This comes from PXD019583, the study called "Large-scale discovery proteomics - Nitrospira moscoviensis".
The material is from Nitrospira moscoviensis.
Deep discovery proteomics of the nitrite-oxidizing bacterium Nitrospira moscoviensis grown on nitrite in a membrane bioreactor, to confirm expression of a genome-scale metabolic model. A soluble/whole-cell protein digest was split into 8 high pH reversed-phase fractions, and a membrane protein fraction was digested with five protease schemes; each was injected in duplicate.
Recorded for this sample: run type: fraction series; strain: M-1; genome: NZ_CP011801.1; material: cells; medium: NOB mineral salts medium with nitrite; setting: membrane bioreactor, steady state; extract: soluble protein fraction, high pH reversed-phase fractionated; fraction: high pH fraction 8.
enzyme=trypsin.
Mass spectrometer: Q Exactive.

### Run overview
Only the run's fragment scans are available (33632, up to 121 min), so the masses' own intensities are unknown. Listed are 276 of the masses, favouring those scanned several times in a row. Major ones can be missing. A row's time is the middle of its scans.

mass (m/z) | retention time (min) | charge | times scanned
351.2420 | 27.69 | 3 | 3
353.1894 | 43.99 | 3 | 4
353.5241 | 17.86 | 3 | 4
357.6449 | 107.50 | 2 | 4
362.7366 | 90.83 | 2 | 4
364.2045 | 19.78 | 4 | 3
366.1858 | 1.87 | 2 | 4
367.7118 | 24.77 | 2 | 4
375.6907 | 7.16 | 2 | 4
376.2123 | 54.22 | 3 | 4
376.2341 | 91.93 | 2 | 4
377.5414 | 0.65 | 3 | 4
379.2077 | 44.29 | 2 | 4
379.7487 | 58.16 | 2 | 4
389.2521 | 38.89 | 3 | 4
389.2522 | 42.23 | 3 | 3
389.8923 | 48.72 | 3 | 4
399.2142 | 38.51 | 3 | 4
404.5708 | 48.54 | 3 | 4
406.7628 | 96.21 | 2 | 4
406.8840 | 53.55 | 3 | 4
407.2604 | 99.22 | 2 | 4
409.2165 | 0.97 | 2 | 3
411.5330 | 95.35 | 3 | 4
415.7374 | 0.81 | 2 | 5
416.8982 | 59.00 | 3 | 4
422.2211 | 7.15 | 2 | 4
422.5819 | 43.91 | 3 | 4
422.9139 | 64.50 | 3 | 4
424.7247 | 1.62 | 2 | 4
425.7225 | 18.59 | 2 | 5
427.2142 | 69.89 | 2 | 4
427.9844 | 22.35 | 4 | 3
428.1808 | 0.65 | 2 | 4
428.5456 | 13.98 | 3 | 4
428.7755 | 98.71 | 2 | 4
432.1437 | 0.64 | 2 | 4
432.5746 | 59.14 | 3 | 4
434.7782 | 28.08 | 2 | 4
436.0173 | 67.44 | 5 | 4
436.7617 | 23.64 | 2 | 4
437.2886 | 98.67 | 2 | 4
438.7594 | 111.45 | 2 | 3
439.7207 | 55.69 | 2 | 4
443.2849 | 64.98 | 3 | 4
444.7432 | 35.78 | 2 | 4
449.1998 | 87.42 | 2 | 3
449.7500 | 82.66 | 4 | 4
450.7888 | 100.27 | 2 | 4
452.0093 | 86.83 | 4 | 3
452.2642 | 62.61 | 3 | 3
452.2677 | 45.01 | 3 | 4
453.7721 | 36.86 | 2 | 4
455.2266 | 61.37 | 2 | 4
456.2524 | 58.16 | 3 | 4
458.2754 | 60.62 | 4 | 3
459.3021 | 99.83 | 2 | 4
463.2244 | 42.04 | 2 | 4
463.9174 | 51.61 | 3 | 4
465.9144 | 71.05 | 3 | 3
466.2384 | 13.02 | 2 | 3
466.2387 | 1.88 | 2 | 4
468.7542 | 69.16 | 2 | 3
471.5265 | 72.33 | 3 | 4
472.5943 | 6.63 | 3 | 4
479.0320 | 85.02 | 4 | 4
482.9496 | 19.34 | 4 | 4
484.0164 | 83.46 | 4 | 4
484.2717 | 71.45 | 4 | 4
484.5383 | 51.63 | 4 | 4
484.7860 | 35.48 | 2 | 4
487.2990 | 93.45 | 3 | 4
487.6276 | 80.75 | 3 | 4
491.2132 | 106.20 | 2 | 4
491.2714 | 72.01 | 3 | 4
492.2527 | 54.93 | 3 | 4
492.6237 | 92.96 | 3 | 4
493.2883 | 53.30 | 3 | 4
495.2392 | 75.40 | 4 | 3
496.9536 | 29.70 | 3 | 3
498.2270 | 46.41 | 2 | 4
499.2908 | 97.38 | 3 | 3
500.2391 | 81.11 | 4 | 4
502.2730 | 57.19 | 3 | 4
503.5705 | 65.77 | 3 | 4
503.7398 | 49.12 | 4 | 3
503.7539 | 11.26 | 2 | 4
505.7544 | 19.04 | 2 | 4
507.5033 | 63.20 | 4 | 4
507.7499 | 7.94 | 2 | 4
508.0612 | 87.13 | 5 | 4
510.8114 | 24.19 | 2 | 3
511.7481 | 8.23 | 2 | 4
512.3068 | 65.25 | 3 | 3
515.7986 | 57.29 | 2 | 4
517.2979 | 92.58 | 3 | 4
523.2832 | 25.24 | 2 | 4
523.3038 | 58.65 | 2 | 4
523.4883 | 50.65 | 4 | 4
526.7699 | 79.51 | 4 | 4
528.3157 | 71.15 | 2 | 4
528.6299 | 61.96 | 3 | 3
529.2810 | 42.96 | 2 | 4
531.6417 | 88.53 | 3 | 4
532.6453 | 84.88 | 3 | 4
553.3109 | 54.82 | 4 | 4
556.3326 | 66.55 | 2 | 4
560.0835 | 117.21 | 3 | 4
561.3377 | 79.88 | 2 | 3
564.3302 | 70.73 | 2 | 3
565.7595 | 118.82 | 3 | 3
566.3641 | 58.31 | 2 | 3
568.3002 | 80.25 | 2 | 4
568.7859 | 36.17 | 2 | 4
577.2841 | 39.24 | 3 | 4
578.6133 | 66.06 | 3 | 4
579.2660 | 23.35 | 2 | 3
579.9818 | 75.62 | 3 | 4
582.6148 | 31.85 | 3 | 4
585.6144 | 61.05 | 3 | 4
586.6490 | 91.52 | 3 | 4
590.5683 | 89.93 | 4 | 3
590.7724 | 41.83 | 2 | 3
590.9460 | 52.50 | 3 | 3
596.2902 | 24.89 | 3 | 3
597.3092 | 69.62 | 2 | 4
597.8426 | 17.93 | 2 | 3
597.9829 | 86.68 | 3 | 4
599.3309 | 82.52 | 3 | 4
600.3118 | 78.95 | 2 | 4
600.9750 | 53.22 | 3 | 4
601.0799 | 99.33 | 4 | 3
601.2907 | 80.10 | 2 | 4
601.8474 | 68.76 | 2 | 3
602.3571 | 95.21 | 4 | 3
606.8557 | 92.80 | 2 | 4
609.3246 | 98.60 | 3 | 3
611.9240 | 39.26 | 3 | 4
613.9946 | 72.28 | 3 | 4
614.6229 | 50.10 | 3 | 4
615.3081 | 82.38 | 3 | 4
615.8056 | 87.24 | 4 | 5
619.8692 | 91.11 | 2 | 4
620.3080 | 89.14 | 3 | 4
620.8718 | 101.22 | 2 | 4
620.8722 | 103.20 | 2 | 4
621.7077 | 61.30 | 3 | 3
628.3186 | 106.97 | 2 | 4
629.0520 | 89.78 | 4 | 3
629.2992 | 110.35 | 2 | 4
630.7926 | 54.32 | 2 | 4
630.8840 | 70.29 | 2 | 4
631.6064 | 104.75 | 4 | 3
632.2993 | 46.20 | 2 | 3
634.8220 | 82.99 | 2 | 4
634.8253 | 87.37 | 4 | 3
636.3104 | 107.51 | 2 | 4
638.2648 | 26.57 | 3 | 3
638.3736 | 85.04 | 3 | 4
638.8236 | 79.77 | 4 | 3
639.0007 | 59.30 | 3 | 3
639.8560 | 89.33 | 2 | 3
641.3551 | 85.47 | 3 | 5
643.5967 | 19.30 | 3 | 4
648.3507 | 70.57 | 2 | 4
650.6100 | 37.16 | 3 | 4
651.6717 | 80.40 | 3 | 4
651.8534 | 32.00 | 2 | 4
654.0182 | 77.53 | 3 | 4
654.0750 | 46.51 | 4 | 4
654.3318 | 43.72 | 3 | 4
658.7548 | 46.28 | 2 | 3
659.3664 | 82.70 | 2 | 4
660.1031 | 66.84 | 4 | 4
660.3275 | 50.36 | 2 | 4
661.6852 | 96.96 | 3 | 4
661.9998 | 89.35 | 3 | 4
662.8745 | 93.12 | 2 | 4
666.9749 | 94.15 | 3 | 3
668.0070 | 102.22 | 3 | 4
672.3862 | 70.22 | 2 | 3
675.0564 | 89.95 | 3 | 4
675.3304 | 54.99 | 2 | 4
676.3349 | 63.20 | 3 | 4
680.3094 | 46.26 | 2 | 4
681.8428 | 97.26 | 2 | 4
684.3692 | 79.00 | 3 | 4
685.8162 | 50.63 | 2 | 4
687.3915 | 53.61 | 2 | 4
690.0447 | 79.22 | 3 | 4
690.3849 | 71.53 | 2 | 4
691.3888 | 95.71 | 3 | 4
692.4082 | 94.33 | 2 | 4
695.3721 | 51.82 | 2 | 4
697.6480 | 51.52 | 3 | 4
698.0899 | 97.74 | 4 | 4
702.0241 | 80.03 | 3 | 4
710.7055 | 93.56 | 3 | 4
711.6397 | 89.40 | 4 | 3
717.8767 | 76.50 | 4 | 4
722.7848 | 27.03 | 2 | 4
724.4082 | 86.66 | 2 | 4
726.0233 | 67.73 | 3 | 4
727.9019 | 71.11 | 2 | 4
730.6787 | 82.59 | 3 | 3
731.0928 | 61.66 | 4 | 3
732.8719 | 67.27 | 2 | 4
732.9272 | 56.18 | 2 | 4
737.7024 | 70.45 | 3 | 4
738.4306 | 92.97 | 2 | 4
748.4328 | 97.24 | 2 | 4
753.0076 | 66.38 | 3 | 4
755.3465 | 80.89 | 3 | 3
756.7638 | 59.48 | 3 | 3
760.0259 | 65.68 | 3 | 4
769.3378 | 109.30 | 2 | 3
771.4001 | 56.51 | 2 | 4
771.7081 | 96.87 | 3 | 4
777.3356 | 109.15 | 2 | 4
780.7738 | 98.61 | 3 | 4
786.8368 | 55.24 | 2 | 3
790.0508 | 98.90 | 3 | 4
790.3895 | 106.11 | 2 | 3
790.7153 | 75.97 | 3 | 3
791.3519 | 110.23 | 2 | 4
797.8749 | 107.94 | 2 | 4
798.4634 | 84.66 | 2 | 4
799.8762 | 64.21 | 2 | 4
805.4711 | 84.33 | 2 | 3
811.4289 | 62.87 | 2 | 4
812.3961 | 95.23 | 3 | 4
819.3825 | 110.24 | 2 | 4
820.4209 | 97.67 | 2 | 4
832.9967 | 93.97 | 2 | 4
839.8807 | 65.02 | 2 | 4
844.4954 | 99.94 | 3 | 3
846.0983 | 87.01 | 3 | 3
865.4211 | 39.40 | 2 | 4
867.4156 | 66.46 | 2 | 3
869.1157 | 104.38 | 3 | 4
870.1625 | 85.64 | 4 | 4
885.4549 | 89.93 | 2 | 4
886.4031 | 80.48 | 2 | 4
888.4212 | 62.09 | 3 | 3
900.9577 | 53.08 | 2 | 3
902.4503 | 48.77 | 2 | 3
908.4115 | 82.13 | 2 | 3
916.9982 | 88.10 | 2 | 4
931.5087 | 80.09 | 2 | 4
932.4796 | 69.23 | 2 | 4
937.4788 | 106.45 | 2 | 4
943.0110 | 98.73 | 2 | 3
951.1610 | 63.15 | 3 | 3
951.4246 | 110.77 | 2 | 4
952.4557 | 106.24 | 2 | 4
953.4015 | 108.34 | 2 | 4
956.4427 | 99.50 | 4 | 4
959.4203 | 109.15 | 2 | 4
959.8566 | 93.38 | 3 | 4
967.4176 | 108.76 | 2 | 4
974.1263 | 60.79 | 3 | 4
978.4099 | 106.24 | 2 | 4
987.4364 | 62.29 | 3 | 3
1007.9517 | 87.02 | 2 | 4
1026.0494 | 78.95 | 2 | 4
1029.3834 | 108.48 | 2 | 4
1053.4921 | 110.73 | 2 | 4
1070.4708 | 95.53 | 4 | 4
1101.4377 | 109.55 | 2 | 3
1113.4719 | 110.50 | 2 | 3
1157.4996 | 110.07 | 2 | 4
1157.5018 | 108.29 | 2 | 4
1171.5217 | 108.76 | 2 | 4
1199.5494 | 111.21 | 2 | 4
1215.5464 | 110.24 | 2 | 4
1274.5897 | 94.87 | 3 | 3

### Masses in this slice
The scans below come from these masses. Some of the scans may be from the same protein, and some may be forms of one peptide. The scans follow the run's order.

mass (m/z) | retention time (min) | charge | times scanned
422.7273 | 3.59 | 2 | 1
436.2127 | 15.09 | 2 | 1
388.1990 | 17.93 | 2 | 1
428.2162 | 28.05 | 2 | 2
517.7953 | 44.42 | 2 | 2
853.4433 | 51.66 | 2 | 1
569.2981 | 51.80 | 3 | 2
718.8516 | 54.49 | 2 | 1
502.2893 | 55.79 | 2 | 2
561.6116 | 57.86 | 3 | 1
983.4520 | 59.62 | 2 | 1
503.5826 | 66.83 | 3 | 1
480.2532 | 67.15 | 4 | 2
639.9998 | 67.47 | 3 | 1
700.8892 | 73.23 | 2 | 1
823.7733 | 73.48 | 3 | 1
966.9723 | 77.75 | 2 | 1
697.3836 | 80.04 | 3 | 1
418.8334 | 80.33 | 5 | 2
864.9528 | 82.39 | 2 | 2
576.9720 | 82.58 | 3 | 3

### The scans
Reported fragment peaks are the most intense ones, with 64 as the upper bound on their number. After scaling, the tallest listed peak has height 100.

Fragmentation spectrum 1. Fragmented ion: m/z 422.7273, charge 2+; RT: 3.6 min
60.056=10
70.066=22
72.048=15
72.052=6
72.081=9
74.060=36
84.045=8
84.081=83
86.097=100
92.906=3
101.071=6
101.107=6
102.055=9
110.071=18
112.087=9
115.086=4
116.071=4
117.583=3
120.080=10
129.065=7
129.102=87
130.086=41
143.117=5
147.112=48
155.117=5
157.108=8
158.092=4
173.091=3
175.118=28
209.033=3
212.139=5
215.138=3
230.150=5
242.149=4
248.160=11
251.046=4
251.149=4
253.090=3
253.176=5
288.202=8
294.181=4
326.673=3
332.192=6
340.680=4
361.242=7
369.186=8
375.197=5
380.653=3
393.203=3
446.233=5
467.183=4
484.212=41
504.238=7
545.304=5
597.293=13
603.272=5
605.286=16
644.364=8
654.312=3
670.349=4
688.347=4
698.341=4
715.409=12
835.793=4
Ion assignments:
m/z 147.112: y1
m/z 248.160: y2
m/z 361.242: y3
m/z 688.347: y6
m/z 369.186: b3
m/z 484.212: b4
m/z 597.293: b5
m/z 698.341: b6
m/z 129.102: y1-H2O
m/z 130.086: y1-NH3
m/z 230.150: y2-H2O
m/z 467.183: b4-NH3
m/z 670.349: a6
m/z 70.066: imm(P)
m/z 74.060: imm(T)
m/z 84.081: imm(K-NH3)
m/z 86.097: imm(L/I)
m/z 101.107: imm(K)
m/z 112.087: imm(R-NH3)
First choice: RPDDLTK [near certain, 99%]
Source protein: Pentapeptide repeat-containing protein (NITMOv2_1338, A0A0K2G9W8)
Likely also present: AGLTGDGQK, charge 2, m/z 423.72; its peaks: b2 129.065, b3 242.149, y3 332.192, y5 504.238, y6 605.286

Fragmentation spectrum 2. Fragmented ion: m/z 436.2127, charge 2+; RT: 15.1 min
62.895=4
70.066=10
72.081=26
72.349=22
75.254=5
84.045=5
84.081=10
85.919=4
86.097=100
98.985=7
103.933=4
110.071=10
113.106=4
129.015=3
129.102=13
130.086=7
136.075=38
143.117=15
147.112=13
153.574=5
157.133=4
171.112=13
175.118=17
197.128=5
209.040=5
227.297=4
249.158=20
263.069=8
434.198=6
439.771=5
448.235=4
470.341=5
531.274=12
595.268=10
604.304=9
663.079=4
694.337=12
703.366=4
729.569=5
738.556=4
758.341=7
Ion assignments:
m/z 147.112: y1
m/z 448.235: y4
m/z 595.268: y5
m/z 758.341: y6
m/z 129.102: y1-H2O
m/z 130.086: y1-NH3
m/z 531.274: y5-CH4SO
m/z 694.337: y6-CH4SO
m/z 249.158: a2
m/z 263.069: internal M[+15.9949]D
m/z 72.081: imm(V)
m/z 84.081: imm(K-NH3)
m/z 86.097: imm(L/I)
m/z 136.075: imm(Y)
First choice: LYM[+15.9949]DSVK [near certain, 99%]
Source protein: Glutathionylspermidine synthase pre-ATP-grasp-like domain-containing protein (NITMOv2_4077, A0A0K2GHR0)

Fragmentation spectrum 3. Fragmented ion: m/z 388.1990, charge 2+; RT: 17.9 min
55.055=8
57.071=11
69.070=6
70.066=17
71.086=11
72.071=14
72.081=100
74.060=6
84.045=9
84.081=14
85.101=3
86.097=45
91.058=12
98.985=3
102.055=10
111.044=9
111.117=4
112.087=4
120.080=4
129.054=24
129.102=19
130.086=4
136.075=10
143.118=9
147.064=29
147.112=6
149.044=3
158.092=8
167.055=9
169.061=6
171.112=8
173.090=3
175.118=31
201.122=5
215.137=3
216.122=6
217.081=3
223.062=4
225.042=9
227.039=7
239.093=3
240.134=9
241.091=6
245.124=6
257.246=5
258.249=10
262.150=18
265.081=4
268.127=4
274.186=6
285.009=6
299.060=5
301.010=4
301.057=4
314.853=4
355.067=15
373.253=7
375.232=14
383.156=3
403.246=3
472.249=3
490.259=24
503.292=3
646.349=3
Ion assignments:
m/z 175.118: y1
m/z 262.150: y2
m/z 375.232: y3
m/z 490.259: y4
m/z 646.349: y6
m/z 158.092: y1-NH3
m/z 245.124: y2-NH3
m/z 472.249: y4-H2O
m/z 169.061: b2-H2O
m/z 268.127: b3-H2O
m/z 383.156: b4-H2O
m/z 102.055: a1
m/z 201.122: internal LS
m/z 72.081: imm(V)
m/z 84.045: imm(E-H2O)
m/z 86.097: imm(L/I)
m/z 112.087: imm(R-NH3)
First choice: EGVDLSR [near certain, 99%]
Source protein: Pentapeptide repeat-containing protein (NITMOv2_1338, A0A0K2G9W8)

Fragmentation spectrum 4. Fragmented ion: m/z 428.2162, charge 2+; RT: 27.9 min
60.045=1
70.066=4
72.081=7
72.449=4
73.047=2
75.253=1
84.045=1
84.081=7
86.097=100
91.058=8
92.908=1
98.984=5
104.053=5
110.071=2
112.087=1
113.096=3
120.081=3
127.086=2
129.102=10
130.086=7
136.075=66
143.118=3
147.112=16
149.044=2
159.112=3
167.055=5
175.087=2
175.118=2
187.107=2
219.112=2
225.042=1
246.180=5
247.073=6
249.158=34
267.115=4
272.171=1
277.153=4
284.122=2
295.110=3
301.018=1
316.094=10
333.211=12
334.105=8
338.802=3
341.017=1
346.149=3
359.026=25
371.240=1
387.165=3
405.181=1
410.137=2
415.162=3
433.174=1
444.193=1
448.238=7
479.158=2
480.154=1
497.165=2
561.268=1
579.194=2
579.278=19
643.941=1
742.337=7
Relative to scan 2, this peptide measures about 15.99 Da lighter. The peaks in common include scan 2's y1 and y4. Moved by the same mass: scan 2's y5 to 579.278, y6 to 742.337.
Ion assignments:
m/z 147.112: y1
m/z 246.180: y2
m/z 333.211: y3
m/z 448.238: y4
m/z 579.278: y5
m/z 742.337: y6
m/z 277.153: b2
m/z 129.102: y1-H2O
m/z 130.086: y1-NH3
m/z 561.268: y5-H2O
m/z 249.158: a2
m/z 159.112: internal SV-CO
m/z 187.107: internal SV
m/z 247.073: internal MD
m/z 267.115: internal YM-CO
m/z 295.110: internal YM
m/z 316.094: internal MDS-H2O
m/z 334.105: internal MDS
m/z 410.137: internal YMD
m/z 433.174: internal MDSV
m/z 497.165: internal YMDS
m/z 60.045: imm(S)
m/z 72.081: imm(V)
m/z 84.081: imm(K-NH3)
m/z 86.097: imm(L/I)
m/z 104.053: imm(M)
m/z 136.075: imm(Y)
First choice: LYMDSVK [near certain, 99%]
Source protein: Glutathionylspermidine synthase pre-ATP-grasp-like domain-containing protein (NITMOv2_4077, A0A0K2GHR0)

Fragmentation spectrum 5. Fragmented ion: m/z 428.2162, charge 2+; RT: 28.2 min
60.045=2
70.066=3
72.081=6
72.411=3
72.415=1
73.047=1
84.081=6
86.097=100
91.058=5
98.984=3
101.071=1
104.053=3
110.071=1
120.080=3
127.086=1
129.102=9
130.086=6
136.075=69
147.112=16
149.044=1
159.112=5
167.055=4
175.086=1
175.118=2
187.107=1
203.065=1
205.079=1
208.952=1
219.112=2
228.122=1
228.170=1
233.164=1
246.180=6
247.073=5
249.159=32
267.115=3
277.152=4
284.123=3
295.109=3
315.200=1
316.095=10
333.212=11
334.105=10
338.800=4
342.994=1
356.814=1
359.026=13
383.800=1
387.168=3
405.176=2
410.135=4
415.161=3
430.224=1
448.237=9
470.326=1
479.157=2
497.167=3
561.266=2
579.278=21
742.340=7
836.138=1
Same precursor as scan 4 and at about the same time. The peaks in common include that scan's b2, y1, y2, y3, y4, y5 and y6.
Ion assignments:
m/z 147.112: y1
m/z 246.180: y2
m/z 333.212: y3
m/z 448.237: y4
m/z 579.278: y5
m/z 742.340: y6
m/z 277.152: b2
m/z 129.102: y1-H2O
m/z 130.086: y1-NH3
m/z 228.170: y2-H2O
m/z 315.200: y3-H2O
m/z 430.224: y4-H2O
m/z 561.266: y5-H2O
m/z 249.159: a2
m/z 159.112: internal SV-CO
m/z 187.107: internal SV
m/z 203.065: internal DS
m/z 247.073: internal MD
m/z 267.115: internal YM-CO
m/z 295.109: internal YM
m/z 316.095: internal MDS-H2O
m/z 334.105: internal MDS
m/z 410.135: internal YMD
m/z 497.167: internal YMDS
m/z 60.045: imm(S)
m/z 72.081: imm(V)
m/z 84.081: imm(K-NH3)
m/z 86.097: imm(L/I)
m/z 104.053: imm(M)
m/z 136.075: imm(Y)
First choice: LYMDSVK [near certain, 99%]
Source protein: Glutathionylspermidine synthase pre-ATP-grasp-like domain-containing protein (NITMOv2_4077, A0A0K2GHR0)

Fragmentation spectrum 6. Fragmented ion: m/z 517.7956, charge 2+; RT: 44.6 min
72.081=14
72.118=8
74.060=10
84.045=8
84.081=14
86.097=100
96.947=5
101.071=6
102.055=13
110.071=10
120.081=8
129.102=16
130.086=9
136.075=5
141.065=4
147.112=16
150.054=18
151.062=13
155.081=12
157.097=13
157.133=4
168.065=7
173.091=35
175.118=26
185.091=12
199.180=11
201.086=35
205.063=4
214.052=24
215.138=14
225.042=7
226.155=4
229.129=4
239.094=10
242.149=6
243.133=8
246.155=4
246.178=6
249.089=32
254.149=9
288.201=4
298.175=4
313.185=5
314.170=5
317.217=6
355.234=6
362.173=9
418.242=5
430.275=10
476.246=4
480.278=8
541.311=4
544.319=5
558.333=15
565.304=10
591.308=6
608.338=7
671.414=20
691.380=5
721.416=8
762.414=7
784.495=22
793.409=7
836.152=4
Ion assignments:
m/z 147.112: y1
m/z 246.178: y2
m/z 317.217: y3
m/z 480.278: y4
m/z 608.338: y5
m/z 721.416: y6
m/z 201.086: b2
m/z 314.170: b3
m/z 129.102: y1-H2O
m/z 130.086: y1-NH3
m/z 591.308: y5-NH3
m/z 173.091: a2
m/z 355.234: internal LIQ
m/z 476.246: internal IQYA
m/z 72.081: imm(V)
m/z 84.045: imm(E-H2O)
m/z 84.081: imm(K-NH3)
m/z 86.097: imm(L/I)
m/z 101.071: imm(Q)
m/z 102.055: imm(E)
m/z 136.075: imm(Y)
First choice: AELIQYAVK [near certain, 99%]
Source protein: Glutathionylspermidine synthase pre-ATP-grasp-like domain-containing protein (NITMOv2_4077, A0A0K2GHR0)

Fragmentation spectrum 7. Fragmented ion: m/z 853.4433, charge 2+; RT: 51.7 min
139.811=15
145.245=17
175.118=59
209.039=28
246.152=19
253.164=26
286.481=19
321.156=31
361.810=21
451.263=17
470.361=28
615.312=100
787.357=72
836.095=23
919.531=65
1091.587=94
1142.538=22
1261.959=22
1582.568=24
Ion assignments:
m/z 175.118: y1
m/z 451.263: y3
m/z 919.531: y8
m/z 1091.587: y10
m/z 615.312: b5
m/z 787.357: b7
m/z 1142.538: b11
m/z 321.156: y2-NH3
m/z 253.164: b2-NH3
First choice: LRTEDGDQAVGLIYR [very likely, 90%]
Source protein: Glutathionylspermidine synthase pre-ATP-grasp-like domain-containing protein (NITMOv2_4077, A0A0K2GHR0)

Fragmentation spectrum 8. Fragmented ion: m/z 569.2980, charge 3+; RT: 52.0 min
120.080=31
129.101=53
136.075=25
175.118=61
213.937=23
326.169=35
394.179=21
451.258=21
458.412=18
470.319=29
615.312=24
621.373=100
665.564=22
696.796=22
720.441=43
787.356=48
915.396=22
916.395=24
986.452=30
The same neutral mass as scan 7, at another charge and at about the same time. The peaks in common include scan 7's b5, b7, y1 and y3.
Ion assignments:
m/z 175.118: y1
m/z 451.258: y3
m/z 621.373: y5
m/z 720.441: y6
m/z 615.312: b5
m/z 787.356: b7
m/z 394.179: b7++
m/z 986.452: b9
m/z 136.075: imm(Y)
First choice: LRTEDGDQAVGLIYR [very likely, 90%]
Source protein: Glutathionylspermidine synthase pre-ATP-grasp-like domain-containing protein (NITMOv2_4077, A0A0K2GHR0)

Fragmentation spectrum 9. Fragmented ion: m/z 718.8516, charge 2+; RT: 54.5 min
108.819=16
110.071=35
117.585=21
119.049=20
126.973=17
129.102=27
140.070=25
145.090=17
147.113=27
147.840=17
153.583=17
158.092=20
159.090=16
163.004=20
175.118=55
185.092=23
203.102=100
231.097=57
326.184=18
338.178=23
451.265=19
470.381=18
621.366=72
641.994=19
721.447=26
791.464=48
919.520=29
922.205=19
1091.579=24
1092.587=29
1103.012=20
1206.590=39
Compared with scan 7, this peptide measures about 269.18 Da lighter. The peaks in common include that scan's y1, y3, y8 and y10.
Ion assignments:
m/z 175.118: y1
m/z 338.178: y2
m/z 451.265: y3
m/z 621.366: y5
m/z 791.464: y7
m/z 919.520: y8
m/z 1091.579: y10
m/z 1206.590: y11
m/z 231.097: b2
m/z 158.092: y1-NH3
m/z 203.102: a2
m/z 1092.587: y10 isotope
First choice: TEDGDQAVGLIYR [near certain, 99%]
Source protein: Glutathionylspermidine synthase pre-ATP-grasp-like domain-containing protein (NITMOv2_4077, A0A0K2GHR0)

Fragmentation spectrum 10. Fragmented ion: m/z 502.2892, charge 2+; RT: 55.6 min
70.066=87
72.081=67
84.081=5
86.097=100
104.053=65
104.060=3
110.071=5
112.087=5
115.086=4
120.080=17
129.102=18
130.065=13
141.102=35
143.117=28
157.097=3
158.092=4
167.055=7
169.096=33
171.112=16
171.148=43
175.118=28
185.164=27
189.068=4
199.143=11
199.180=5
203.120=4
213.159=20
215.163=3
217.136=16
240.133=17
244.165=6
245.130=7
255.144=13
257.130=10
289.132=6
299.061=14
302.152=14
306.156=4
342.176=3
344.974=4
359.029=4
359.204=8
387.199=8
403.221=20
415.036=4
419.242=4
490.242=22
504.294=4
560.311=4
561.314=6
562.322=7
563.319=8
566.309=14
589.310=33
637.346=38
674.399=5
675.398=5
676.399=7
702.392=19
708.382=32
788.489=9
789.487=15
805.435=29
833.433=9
Ion assignments:
m/z 175.118: y1
m/z 306.156: y2
m/z 419.242: y3
m/z 566.309: y4
m/z 637.346: y5
m/z 708.382: y6
m/z 805.435: y7
m/z 403.221: y7++
m/z 199.143: b2
m/z 158.092: y1-NH3
m/z 289.132: y2-NH3
m/z 171.148: a2
m/z 141.102: internal PA-CO
m/z 169.096: internal PA
m/z 217.136: internal IM-CO
m/z 240.133: internal PAA
m/z 245.130: internal IM
m/z 387.199: internal PAAF
m/z 70.066: imm(P)
m/z 72.081: imm(V)
m/z 86.097: imm(L/I)
m/z 104.053: imm(M)
m/z 112.087: imm(R-NH3)
m/z 120.080: imm(F)
First choice: VVPAAFIMR [near certain, 99%]
Source protein: Pentapeptide repeat-containing protein (NITMOv2_1338, A0A0K2G9W8)

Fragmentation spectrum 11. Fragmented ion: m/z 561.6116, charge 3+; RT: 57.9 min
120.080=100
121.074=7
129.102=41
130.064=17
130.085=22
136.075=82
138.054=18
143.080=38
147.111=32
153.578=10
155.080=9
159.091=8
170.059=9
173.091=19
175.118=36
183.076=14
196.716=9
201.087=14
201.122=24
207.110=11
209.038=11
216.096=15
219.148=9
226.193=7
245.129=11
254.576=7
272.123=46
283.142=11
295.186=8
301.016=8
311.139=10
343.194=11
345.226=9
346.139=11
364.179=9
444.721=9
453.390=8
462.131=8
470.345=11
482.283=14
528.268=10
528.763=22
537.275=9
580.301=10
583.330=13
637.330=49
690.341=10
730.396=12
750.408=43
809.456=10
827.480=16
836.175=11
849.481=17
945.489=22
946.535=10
Ion assignments:
m/z 175.118: y1
m/z 345.226: y3
m/z 482.283: y4
m/z 583.330: y5
m/z 730.396: y6
m/z 945.489: y8
m/z 537.275: y9++
m/z 201.087: b2
m/z 528.268: y9-H2O++
m/z 528.763: y9-NH3++
m/z 183.076: b2-H2O
m/z 346.139: b3-H2O
m/z 173.091: a2
m/z 120.080: imm(F)
m/z 136.075: imm(Y)
First choice: EAYFVQSQFTHGLR [near certain, 99%]
Source protein: Pentapeptide repeat-containing protein (NITMOv2_1338, A0A0K2G9W8)
Likely also present: AAEVLGYLER, charge 2, m/z 560.80; its peaks: b2 143.080, b3 272.123, y5 637.330, y6 750.408, y7 849.481

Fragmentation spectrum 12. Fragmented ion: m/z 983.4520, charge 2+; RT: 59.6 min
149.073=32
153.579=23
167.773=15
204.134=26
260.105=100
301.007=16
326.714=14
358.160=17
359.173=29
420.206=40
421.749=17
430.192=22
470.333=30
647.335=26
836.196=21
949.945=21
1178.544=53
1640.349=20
Ion assignments:
m/z 204.134: y2
m/z 420.206: y4
m/z 647.335: y7
m/z 1178.544: y12
m/z 260.105: b2
m/z 359.173: b3
m/z 430.192: internal VDTN
First choice: MQVDTNVSESDIGGISEGK [very likely, 90%]
Source protein: Putative Efflux transporter, RND family, MFP subunit, Macrolide-specific efflux protein (macA, A0A0K2G941)

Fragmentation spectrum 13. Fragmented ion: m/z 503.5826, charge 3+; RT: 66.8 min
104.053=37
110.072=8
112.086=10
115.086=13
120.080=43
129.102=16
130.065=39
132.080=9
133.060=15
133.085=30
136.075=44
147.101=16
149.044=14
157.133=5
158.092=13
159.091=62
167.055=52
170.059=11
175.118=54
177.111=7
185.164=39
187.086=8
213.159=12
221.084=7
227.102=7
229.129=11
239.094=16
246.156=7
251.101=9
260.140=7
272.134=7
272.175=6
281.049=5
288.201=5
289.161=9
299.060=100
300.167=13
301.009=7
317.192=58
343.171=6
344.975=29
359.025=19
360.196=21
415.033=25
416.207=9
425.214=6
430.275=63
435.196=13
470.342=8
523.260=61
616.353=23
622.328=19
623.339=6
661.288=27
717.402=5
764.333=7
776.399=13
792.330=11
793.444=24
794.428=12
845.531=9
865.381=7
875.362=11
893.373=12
Ion assignments:
m/z 175.118: y1
m/z 246.156: y2
m/z 317.192: y3
m/z 430.275: y4
m/z 616.353: y5
m/z 717.402: y6
m/z 435.196: b3
m/z 661.288: b5
m/z 792.330: b6
m/z 893.373: b7
m/z 158.092: y1-NH3
m/z 229.129: y2-NH3
m/z 300.167: y3-NH3
m/z 416.207: y7-NH3++
m/z 875.362: b7-H2O
m/z 251.101: a2
m/z 764.333: a6
m/z 865.381: a7
m/z 104.053: imm(M)
m/z 112.086: imm(R-NH3)
m/z 136.075: imm(Y)
m/z 159.091: imm(W)
First choice: DYRPEMTWLAAR [very likely, 90%]
Source protein: Glutathionylspermidine synthase pre-ATP-grasp-like domain-containing protein (NITMOv2_4077, A0A0K2GHR0)

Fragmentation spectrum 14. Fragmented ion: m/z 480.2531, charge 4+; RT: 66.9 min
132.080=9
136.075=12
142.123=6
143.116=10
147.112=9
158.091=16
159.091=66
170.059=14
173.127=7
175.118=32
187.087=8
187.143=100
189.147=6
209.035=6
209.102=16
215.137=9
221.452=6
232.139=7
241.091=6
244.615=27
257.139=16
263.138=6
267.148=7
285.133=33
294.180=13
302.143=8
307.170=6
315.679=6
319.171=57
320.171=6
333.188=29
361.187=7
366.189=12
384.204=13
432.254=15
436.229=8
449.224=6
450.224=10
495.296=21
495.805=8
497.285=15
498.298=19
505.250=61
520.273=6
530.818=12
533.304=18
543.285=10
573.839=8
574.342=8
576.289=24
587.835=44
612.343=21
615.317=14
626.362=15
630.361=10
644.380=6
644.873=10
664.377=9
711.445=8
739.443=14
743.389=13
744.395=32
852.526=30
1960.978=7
Ion assignments:
m/z 175.118: y1
m/z 319.171: y3
m/z 505.250: y4
m/z 576.289: y5
m/z 285.133: b2
m/z 384.204: b3
m/z 497.285: b4
m/z 615.317: b11++
m/z 158.091: y1-NH3
m/z 302.143: y3-NH3
m/z 244.615: y4-NH3++
m/z 366.189: b3-H2O
m/z 257.139: a2
m/z 159.091: imm(W)
First choice: HFVIKPSGFSELAWGSR [near certain, 99%]
Source protein: Glutathionylspermidine synthase pre-ATP-grasp-like domain-containing protein (NITMOv2_4077, A0A0K2GHR0)

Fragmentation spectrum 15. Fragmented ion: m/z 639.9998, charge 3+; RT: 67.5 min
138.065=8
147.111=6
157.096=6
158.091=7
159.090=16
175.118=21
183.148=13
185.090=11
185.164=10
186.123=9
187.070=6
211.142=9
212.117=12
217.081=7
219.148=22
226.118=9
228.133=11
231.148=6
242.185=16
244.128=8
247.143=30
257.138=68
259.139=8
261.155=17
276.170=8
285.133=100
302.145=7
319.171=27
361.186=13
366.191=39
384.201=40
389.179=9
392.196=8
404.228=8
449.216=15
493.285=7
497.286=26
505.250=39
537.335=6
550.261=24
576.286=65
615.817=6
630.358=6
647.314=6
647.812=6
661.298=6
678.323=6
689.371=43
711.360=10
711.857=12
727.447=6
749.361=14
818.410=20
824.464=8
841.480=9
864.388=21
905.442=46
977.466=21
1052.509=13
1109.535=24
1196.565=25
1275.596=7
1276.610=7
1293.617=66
The same neutral mass as scan 14, in a different charge state. The peaks in common include that scan's b2, b3, b4, y1, y3, y4 and y5.
Ion assignments:
m/z 175.118: y1
m/z 319.171: y3
m/z 505.250: y4
m/z 576.286: y5
m/z 689.371: y6
m/z 818.410: y7
m/z 905.442: y8
m/z 1052.509: y9
m/z 1109.535: y10
m/z 1196.565: y11
m/z 1293.617: y12
m/z 647.314: y12++
m/z 711.360: y13++
m/z 285.133: b2
m/z 384.201: b3
m/z 497.286: b4
m/z 158.091: y1-NH3
m/z 302.145: y3-NH3
m/z 1275.596: y12-H2O
m/z 366.191: b3-H2O
m/z 257.138: a2
m/z 157.096: internal PS-CO
m/z 185.090: internal PS
m/z 217.081: internal SE
m/z 219.148: internal FV-CO
m/z 242.185: internal IK
m/z 247.143: internal FV
m/z 389.179: internal PSGF
m/z 159.090: imm(W)
m/z 647.812: y12++ isotope
m/z 711.857: y13++ isotope
m/z 1276.610: y12-H2O isotope
First choice: HFVIKPSGFSELAWGSR [near certain, 99%]
Source protein: Glutathionylspermidine synthase pre-ATP-grasp-like domain-containing protein (NITMOv2_4077, A0A0K2GHR0)
Likely also present: FKQPILNVLDAQTGMNK, charge 3, m/z 639.68; its peaks: y1 147.111, y2 261.155, b2 276.170, y3 392.196, b3 404.228, y4 449.216, y5 550.261, y6 678.323, b6 727.447, y7 749.361, y8 864.388, y9 977.466

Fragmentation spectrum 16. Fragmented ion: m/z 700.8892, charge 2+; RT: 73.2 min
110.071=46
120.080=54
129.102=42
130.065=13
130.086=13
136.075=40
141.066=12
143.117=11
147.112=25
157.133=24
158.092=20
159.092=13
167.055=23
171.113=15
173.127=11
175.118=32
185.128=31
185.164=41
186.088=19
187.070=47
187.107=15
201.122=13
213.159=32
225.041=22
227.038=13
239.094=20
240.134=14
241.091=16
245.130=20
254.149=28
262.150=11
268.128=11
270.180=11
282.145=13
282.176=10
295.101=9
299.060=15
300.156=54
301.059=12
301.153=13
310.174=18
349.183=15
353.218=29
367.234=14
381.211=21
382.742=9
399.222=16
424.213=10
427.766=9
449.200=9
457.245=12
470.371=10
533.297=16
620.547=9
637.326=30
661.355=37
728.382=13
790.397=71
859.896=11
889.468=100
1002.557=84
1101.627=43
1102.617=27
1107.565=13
Ion assignments:
m/z 175.118: y1
m/z 262.150: y2
m/z 349.183: y3
m/z 533.297: y5
m/z 661.355: y6
m/z 790.397: y7
m/z 889.468: y8
m/z 1002.557: y9
m/z 1101.627: y10
m/z 187.070: b2
m/z 300.156: b3
m/z 399.222: b4
m/z 158.092: y1-NH3
m/z 282.145: b3-H2O
m/z 381.211: b4-H2O
m/z 270.180: internal GIV
First choice: EGIVLVEQALSSR [near certain, 99%]
Source protein: RNA polymerase subunit sigma-24 (NITMOv2_0454, A0A0K2G7H5)

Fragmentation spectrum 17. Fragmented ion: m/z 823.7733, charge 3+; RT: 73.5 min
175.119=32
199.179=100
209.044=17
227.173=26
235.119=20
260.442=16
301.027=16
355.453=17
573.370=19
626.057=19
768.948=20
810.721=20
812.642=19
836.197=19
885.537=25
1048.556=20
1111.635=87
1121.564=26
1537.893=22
Ion assignments:
m/z 175.119: y1
m/z 573.370: y5
m/z 885.537: y8
m/z 1111.635: y10
m/z 768.948: y14++
m/z 1121.564: y19++
m/z 227.173: b2
m/z 199.179: a2
First choice: LIFTC[+57.0215]C[+57.0215]HPSLKPEAQIALTLR at M+1 [very likely, 90%]
Source protein: RNA polymerase subunit sigma-24 (NITMOv2_0454, A0A0K2G7H5)

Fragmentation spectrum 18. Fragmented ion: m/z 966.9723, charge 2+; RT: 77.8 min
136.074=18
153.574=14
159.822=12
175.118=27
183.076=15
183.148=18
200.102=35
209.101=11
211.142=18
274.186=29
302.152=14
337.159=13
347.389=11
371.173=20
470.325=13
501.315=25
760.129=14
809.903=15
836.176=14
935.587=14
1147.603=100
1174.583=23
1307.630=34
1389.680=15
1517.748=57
Ion assignments:
m/z 175.118: y1
m/z 501.315: y5
m/z 1147.603: y11
m/z 1307.630: y12
m/z 1517.748: y14
m/z 200.102: b2
m/z 183.076: b2-NH3
m/z 183.148: internal PL-CO
m/z 211.142: internal PL
m/z 371.173: internal PLC[+57.0215]
First choice: AQSEPLC[+57.0215]PSLSFDAALAR [very likely, 90%]
Source protein: Glutathionylspermidine synthase pre-ATP-grasp-like domain-containing protein (NITMOv2_4077, A0A0K2GHR0)

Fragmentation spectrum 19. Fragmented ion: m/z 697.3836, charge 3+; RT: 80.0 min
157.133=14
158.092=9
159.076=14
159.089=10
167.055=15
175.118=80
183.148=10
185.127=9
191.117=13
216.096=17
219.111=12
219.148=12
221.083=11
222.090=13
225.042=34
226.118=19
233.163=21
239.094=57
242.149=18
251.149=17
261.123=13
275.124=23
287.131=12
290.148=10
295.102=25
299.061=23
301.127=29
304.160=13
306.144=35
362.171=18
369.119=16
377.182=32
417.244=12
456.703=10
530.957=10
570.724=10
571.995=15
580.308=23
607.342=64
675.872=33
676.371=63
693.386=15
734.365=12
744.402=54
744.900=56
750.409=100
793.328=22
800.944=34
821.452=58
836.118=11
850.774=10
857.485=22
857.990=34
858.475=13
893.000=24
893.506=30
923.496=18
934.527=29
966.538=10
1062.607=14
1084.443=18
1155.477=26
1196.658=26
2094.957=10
Ion assignments:
m/z 175.118: y1
m/z 304.160: y2
m/z 734.365: y5
m/z 607.342: y9++
m/z 675.872: y10++
m/z 744.402: y11++
m/z 857.485: y13++
m/z 893.000: y14++
m/z 966.538: y15++
m/z 159.076: b2
m/z 306.144: b3
m/z 377.182: b4
m/z 158.092: y1-NH3
m/z 287.131: y2-NH3
m/z 1196.658: y9-NH3
m/z 290.148: internal AFA
m/z 159.089: imm(W)
m/z 744.900: y11++ isotope
m/z 857.990: y13++ isotope
m/z 893.506: y14++ isotope
First choice: SAFALLHHPLLRPFWER [near certain, 99%]
Source protein: Glutathionylspermidine synthase pre-ATP-grasp-like domain-containing protein (NITMOv2_4077, A0A0K2GHR0)
Likely also present: YHTGGGYGFSGALAGLYLER, charge 3, m/z 697.00; its peaks: b2 301.127, y3 417.244, y4 580.308, y5 693.386, y6 750.409, b8 793.328, y7 821.452, y8 934.527, b11 1084.443, b12 1155.477

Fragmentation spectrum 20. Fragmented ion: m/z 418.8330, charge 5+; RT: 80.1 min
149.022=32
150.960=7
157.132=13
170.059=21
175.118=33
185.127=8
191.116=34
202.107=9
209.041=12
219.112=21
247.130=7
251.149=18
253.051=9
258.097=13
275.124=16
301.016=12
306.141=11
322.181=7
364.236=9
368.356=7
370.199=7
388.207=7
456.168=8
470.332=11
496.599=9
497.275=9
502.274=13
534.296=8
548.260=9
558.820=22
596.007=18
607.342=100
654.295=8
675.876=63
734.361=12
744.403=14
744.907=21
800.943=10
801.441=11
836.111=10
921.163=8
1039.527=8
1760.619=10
Same neutral mass as scan 19, in a different charge state and at about the same time. Shared peaks include scan 19's b3, y1, y5, y9++, y10++ and y11++.
Ion assignments:
m/z 175.118: y1
m/z 734.361: y5
m/z 502.274: y7++
m/z 558.820: y8++
m/z 607.342: y9++
m/z 675.876: y10++
m/z 744.403: y11++
m/z 496.599: y11+++
m/z 534.296: y12+++
m/z 306.141: b3
m/z 800.943: b14++
m/z 157.132: internal AL-CO
m/z 185.127: internal AL
m/z 191.116: internal AF-CO
m/z 219.112: internal AF
m/z 247.130: internal HH-CO
m/z 251.149: internal LH
m/z 275.124: internal HH
m/z 388.207: internal LHH
m/z 744.907: y11++ isotope
m/z 801.441: b14++ isotope
First choice: SAFALLHHPLLRPFWER [near certain, 99%]
Source protein: Glutathionylspermidine synthase pre-ATP-grasp-like domain-containing protein (NITMOv2_4077, A0A0K2GHR0)

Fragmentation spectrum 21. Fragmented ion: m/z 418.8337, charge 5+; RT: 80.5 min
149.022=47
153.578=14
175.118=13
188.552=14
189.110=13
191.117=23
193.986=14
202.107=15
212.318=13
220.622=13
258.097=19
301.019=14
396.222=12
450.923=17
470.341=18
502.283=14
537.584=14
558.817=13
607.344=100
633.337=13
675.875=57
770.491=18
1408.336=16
Same neutral mass as scan 19, in a different charge state. The peaks in common include that scan's y1, y9++ and y10++.
Ion assignments:
m/z 175.118: y1
m/z 502.283: y7++
m/z 558.817: y8++
m/z 607.344: y9++
m/z 675.875: y10++
m/z 450.923: y10+++
First choice: SAFALLHHPLLRPFWER [very likely, 90%]
Source protein: Glutathionylspermidine synthase pre-ATP-grasp-like domain-containing protein (NITMOv2_4077, A0A0K2GHR0)

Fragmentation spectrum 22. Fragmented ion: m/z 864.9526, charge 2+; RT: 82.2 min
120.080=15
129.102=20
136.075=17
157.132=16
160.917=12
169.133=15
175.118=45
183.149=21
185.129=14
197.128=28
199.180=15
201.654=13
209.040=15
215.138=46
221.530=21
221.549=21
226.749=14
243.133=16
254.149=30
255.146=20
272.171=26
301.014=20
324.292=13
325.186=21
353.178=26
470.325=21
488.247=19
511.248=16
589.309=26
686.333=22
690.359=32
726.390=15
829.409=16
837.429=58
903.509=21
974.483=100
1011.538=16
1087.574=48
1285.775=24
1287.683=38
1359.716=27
Ion assignments:
m/z 175.118: y1
m/z 272.171: y2
m/z 589.309: y5
m/z 690.359: y6
m/z 837.429: y7
m/z 974.483: y8
m/z 1087.574: y9
m/z 1287.683: y11
m/z 243.133: b2
m/z 255.146: y2-NH3
m/z 353.178: b4-H2O
m/z 511.248: b6-H2O
m/z 215.138: a2
m/z 120.080: imm(F)
First choice: ELGAASLLHFTSVMPR [near certain, 99%]
Source protein: Glutathionylspermidine synthase pre-ATP-grasp-like domain-containing protein (NITMOv2_4077, A0A0K2GHR0)

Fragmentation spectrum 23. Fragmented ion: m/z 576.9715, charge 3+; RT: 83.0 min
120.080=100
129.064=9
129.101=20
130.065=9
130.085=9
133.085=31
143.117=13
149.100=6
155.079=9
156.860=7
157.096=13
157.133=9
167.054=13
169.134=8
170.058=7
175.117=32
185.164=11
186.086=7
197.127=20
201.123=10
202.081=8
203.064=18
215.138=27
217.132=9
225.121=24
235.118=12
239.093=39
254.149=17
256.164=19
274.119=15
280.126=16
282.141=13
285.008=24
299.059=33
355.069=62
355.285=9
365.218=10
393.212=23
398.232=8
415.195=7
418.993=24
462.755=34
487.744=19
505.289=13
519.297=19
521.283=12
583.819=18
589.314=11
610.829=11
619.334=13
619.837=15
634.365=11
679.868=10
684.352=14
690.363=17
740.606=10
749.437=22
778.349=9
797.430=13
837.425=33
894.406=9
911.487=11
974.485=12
The same neutral mass as scan 22, at another charge. Recurring here: that scan's y1, y5, y6, y7 and y8.
Ion assignments:
m/z 175.117: y1
m/z 589.314: y5
m/z 690.363: y6
m/z 837.425: y7
m/z 974.485: y8
m/z 487.744: y8++
m/z 679.868: y12++
m/z 225.121: b2-H2O
m/z 282.141: b3-H2O
m/z 215.138: a2
m/z 120.080: imm(F)
First choice: ELGAASLLHFTSVMPR [very likely, 90%]
Source protein: Glutathionylspermidine synthase pre-ATP-grasp-like domain-containing protein (NITMOv2_4077, A0A0K2GHR0)

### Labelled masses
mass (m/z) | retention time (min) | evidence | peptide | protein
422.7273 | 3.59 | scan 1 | RPDDLTK | Pentapeptide repeat-containing protein (A0A0K2G9W8)
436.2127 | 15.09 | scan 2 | LYM[+15.9949]DSVK | Glutathionylspermidine synthase pre-ATP-grasp-like domain-containing protein (A0A0K2GHR0)
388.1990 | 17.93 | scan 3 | EGVDLSR | Pentapeptide repeat-containing protein (A0A0K2G9W8)
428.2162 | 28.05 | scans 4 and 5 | LYMDSVK | Glutathionylspermidine synthase pre-ATP-grasp-like domain-containing protein (A0A0K2GHR0)
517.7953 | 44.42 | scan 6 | AELIQYAVK | Glutathionylspermidine synthase pre-ATP-grasp-like domain-containing protein (A0A0K2GHR0)
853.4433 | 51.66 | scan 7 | LRTEDGDQAVGLIYR | Glutathionylspermidine synthase pre-ATP-grasp-like domain-containing protein (A0A0K2GHR0)
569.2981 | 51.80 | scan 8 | LRTEDGDQAVGLIYR | Glutathionylspermidine synthase pre-ATP-grasp-like domain-containing protein (A0A0K2GHR0)
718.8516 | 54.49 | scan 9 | TEDGDQAVGLIYR | Glutathionylspermidine synthase pre-ATP-grasp-like domain-containing protein (A0A0K2GHR0)
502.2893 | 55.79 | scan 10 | VVPAAFIMR | Pentapeptide repeat-containing protein (A0A0K2G9W8)
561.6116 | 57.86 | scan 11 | EAYFVQSQFTHGLR | Pentapeptide repeat-containing protein (A0A0K2G9W8)
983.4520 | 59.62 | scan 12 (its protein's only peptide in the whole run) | MQVDTNVSESDIGGISEGK | macA (rests on one peptide)
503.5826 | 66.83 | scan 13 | DYRPEMTWLAAR | Glutathionylspermidine synthase pre-ATP-grasp-like domain-containing protein (A0A0K2GHR0)
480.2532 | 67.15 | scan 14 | HFVIKPSGFSELAWGSR | Glutathionylspermidine synthase pre-ATP-grasp-like domain-containing protein (A0A0K2GHR0)
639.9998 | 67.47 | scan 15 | HFVIKPSGFSELAWGSR | Glutathionylspermidine synthase pre-ATP-grasp-like domain-containing protein (A0A0K2GHR0)
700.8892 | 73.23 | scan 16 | EGIVLVEQALSSR | RNA polymerase subunit sigma-24 (A0A0K2G7H5)
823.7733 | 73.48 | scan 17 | LIFTC[+57.0215]C[+57.0215]HPSLKPEAQIALTLR at M+1 | RNA polymerase subunit sigma-24 (A0A0K2G7H5)
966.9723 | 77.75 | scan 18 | AQSEPLC[+57.0215]PSLSFDAALAR | Glutathionylspermidine synthase pre-ATP-grasp-like domain-containing protein (A0A0K2GHR0)
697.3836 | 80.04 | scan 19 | SAFALLHHPLLRPFWER | Glutathionylspermidine synthase pre-ATP-grasp-like domain-containing protein (A0A0K2GHR0)
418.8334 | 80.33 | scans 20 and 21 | SAFALLHHPLLRPFWER | Glutathionylspermidine synthase pre-ATP-grasp-like domain-containing protein (A0A0K2GHR0)
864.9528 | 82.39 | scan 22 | ELGAASLLHFTSVMPR | Glutathionylspermidine synthase pre-ATP-grasp-like domain-containing protein (A0A0K2GHR0)
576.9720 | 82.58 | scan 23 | ELGAASLLHFTSVMPR | Glutathionylspermidine synthase pre-ATP-grasp-like domain-containing protein (A0A0K2GHR0)

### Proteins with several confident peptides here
- Scans 1, 3, 10 and 11: 4 peptides of Pentapeptide repeat-containing protein (NITMOv2_1338, A0A0K2G9W8). These scans cover residues 118-126, 158-164, 181-194 and 301-307 of its 359 residues.
- Scans 2, 4, 5, 6, 7, 8, 9, 13, 14, 15, 18, 19, 20, 21, 22 and 23: 9 peptides of Glutathionylspermidine synthase pre-ATP-grasp-like domain-containing protein (NITMOv2_4077, A0A0K2GHR0). These scans cover residues 2-19, 85-91, 209-220, 245-259, 272-280, 298-330 and 370-386 of its 491 residues.
- Scans 16 and 17: 2 peptides of RNA polymerase subunit sigma-24 (NITMOv2_0454, A0A0K2G7H5). These scans cover residues 119-139 and 280-292 of its 419 residues.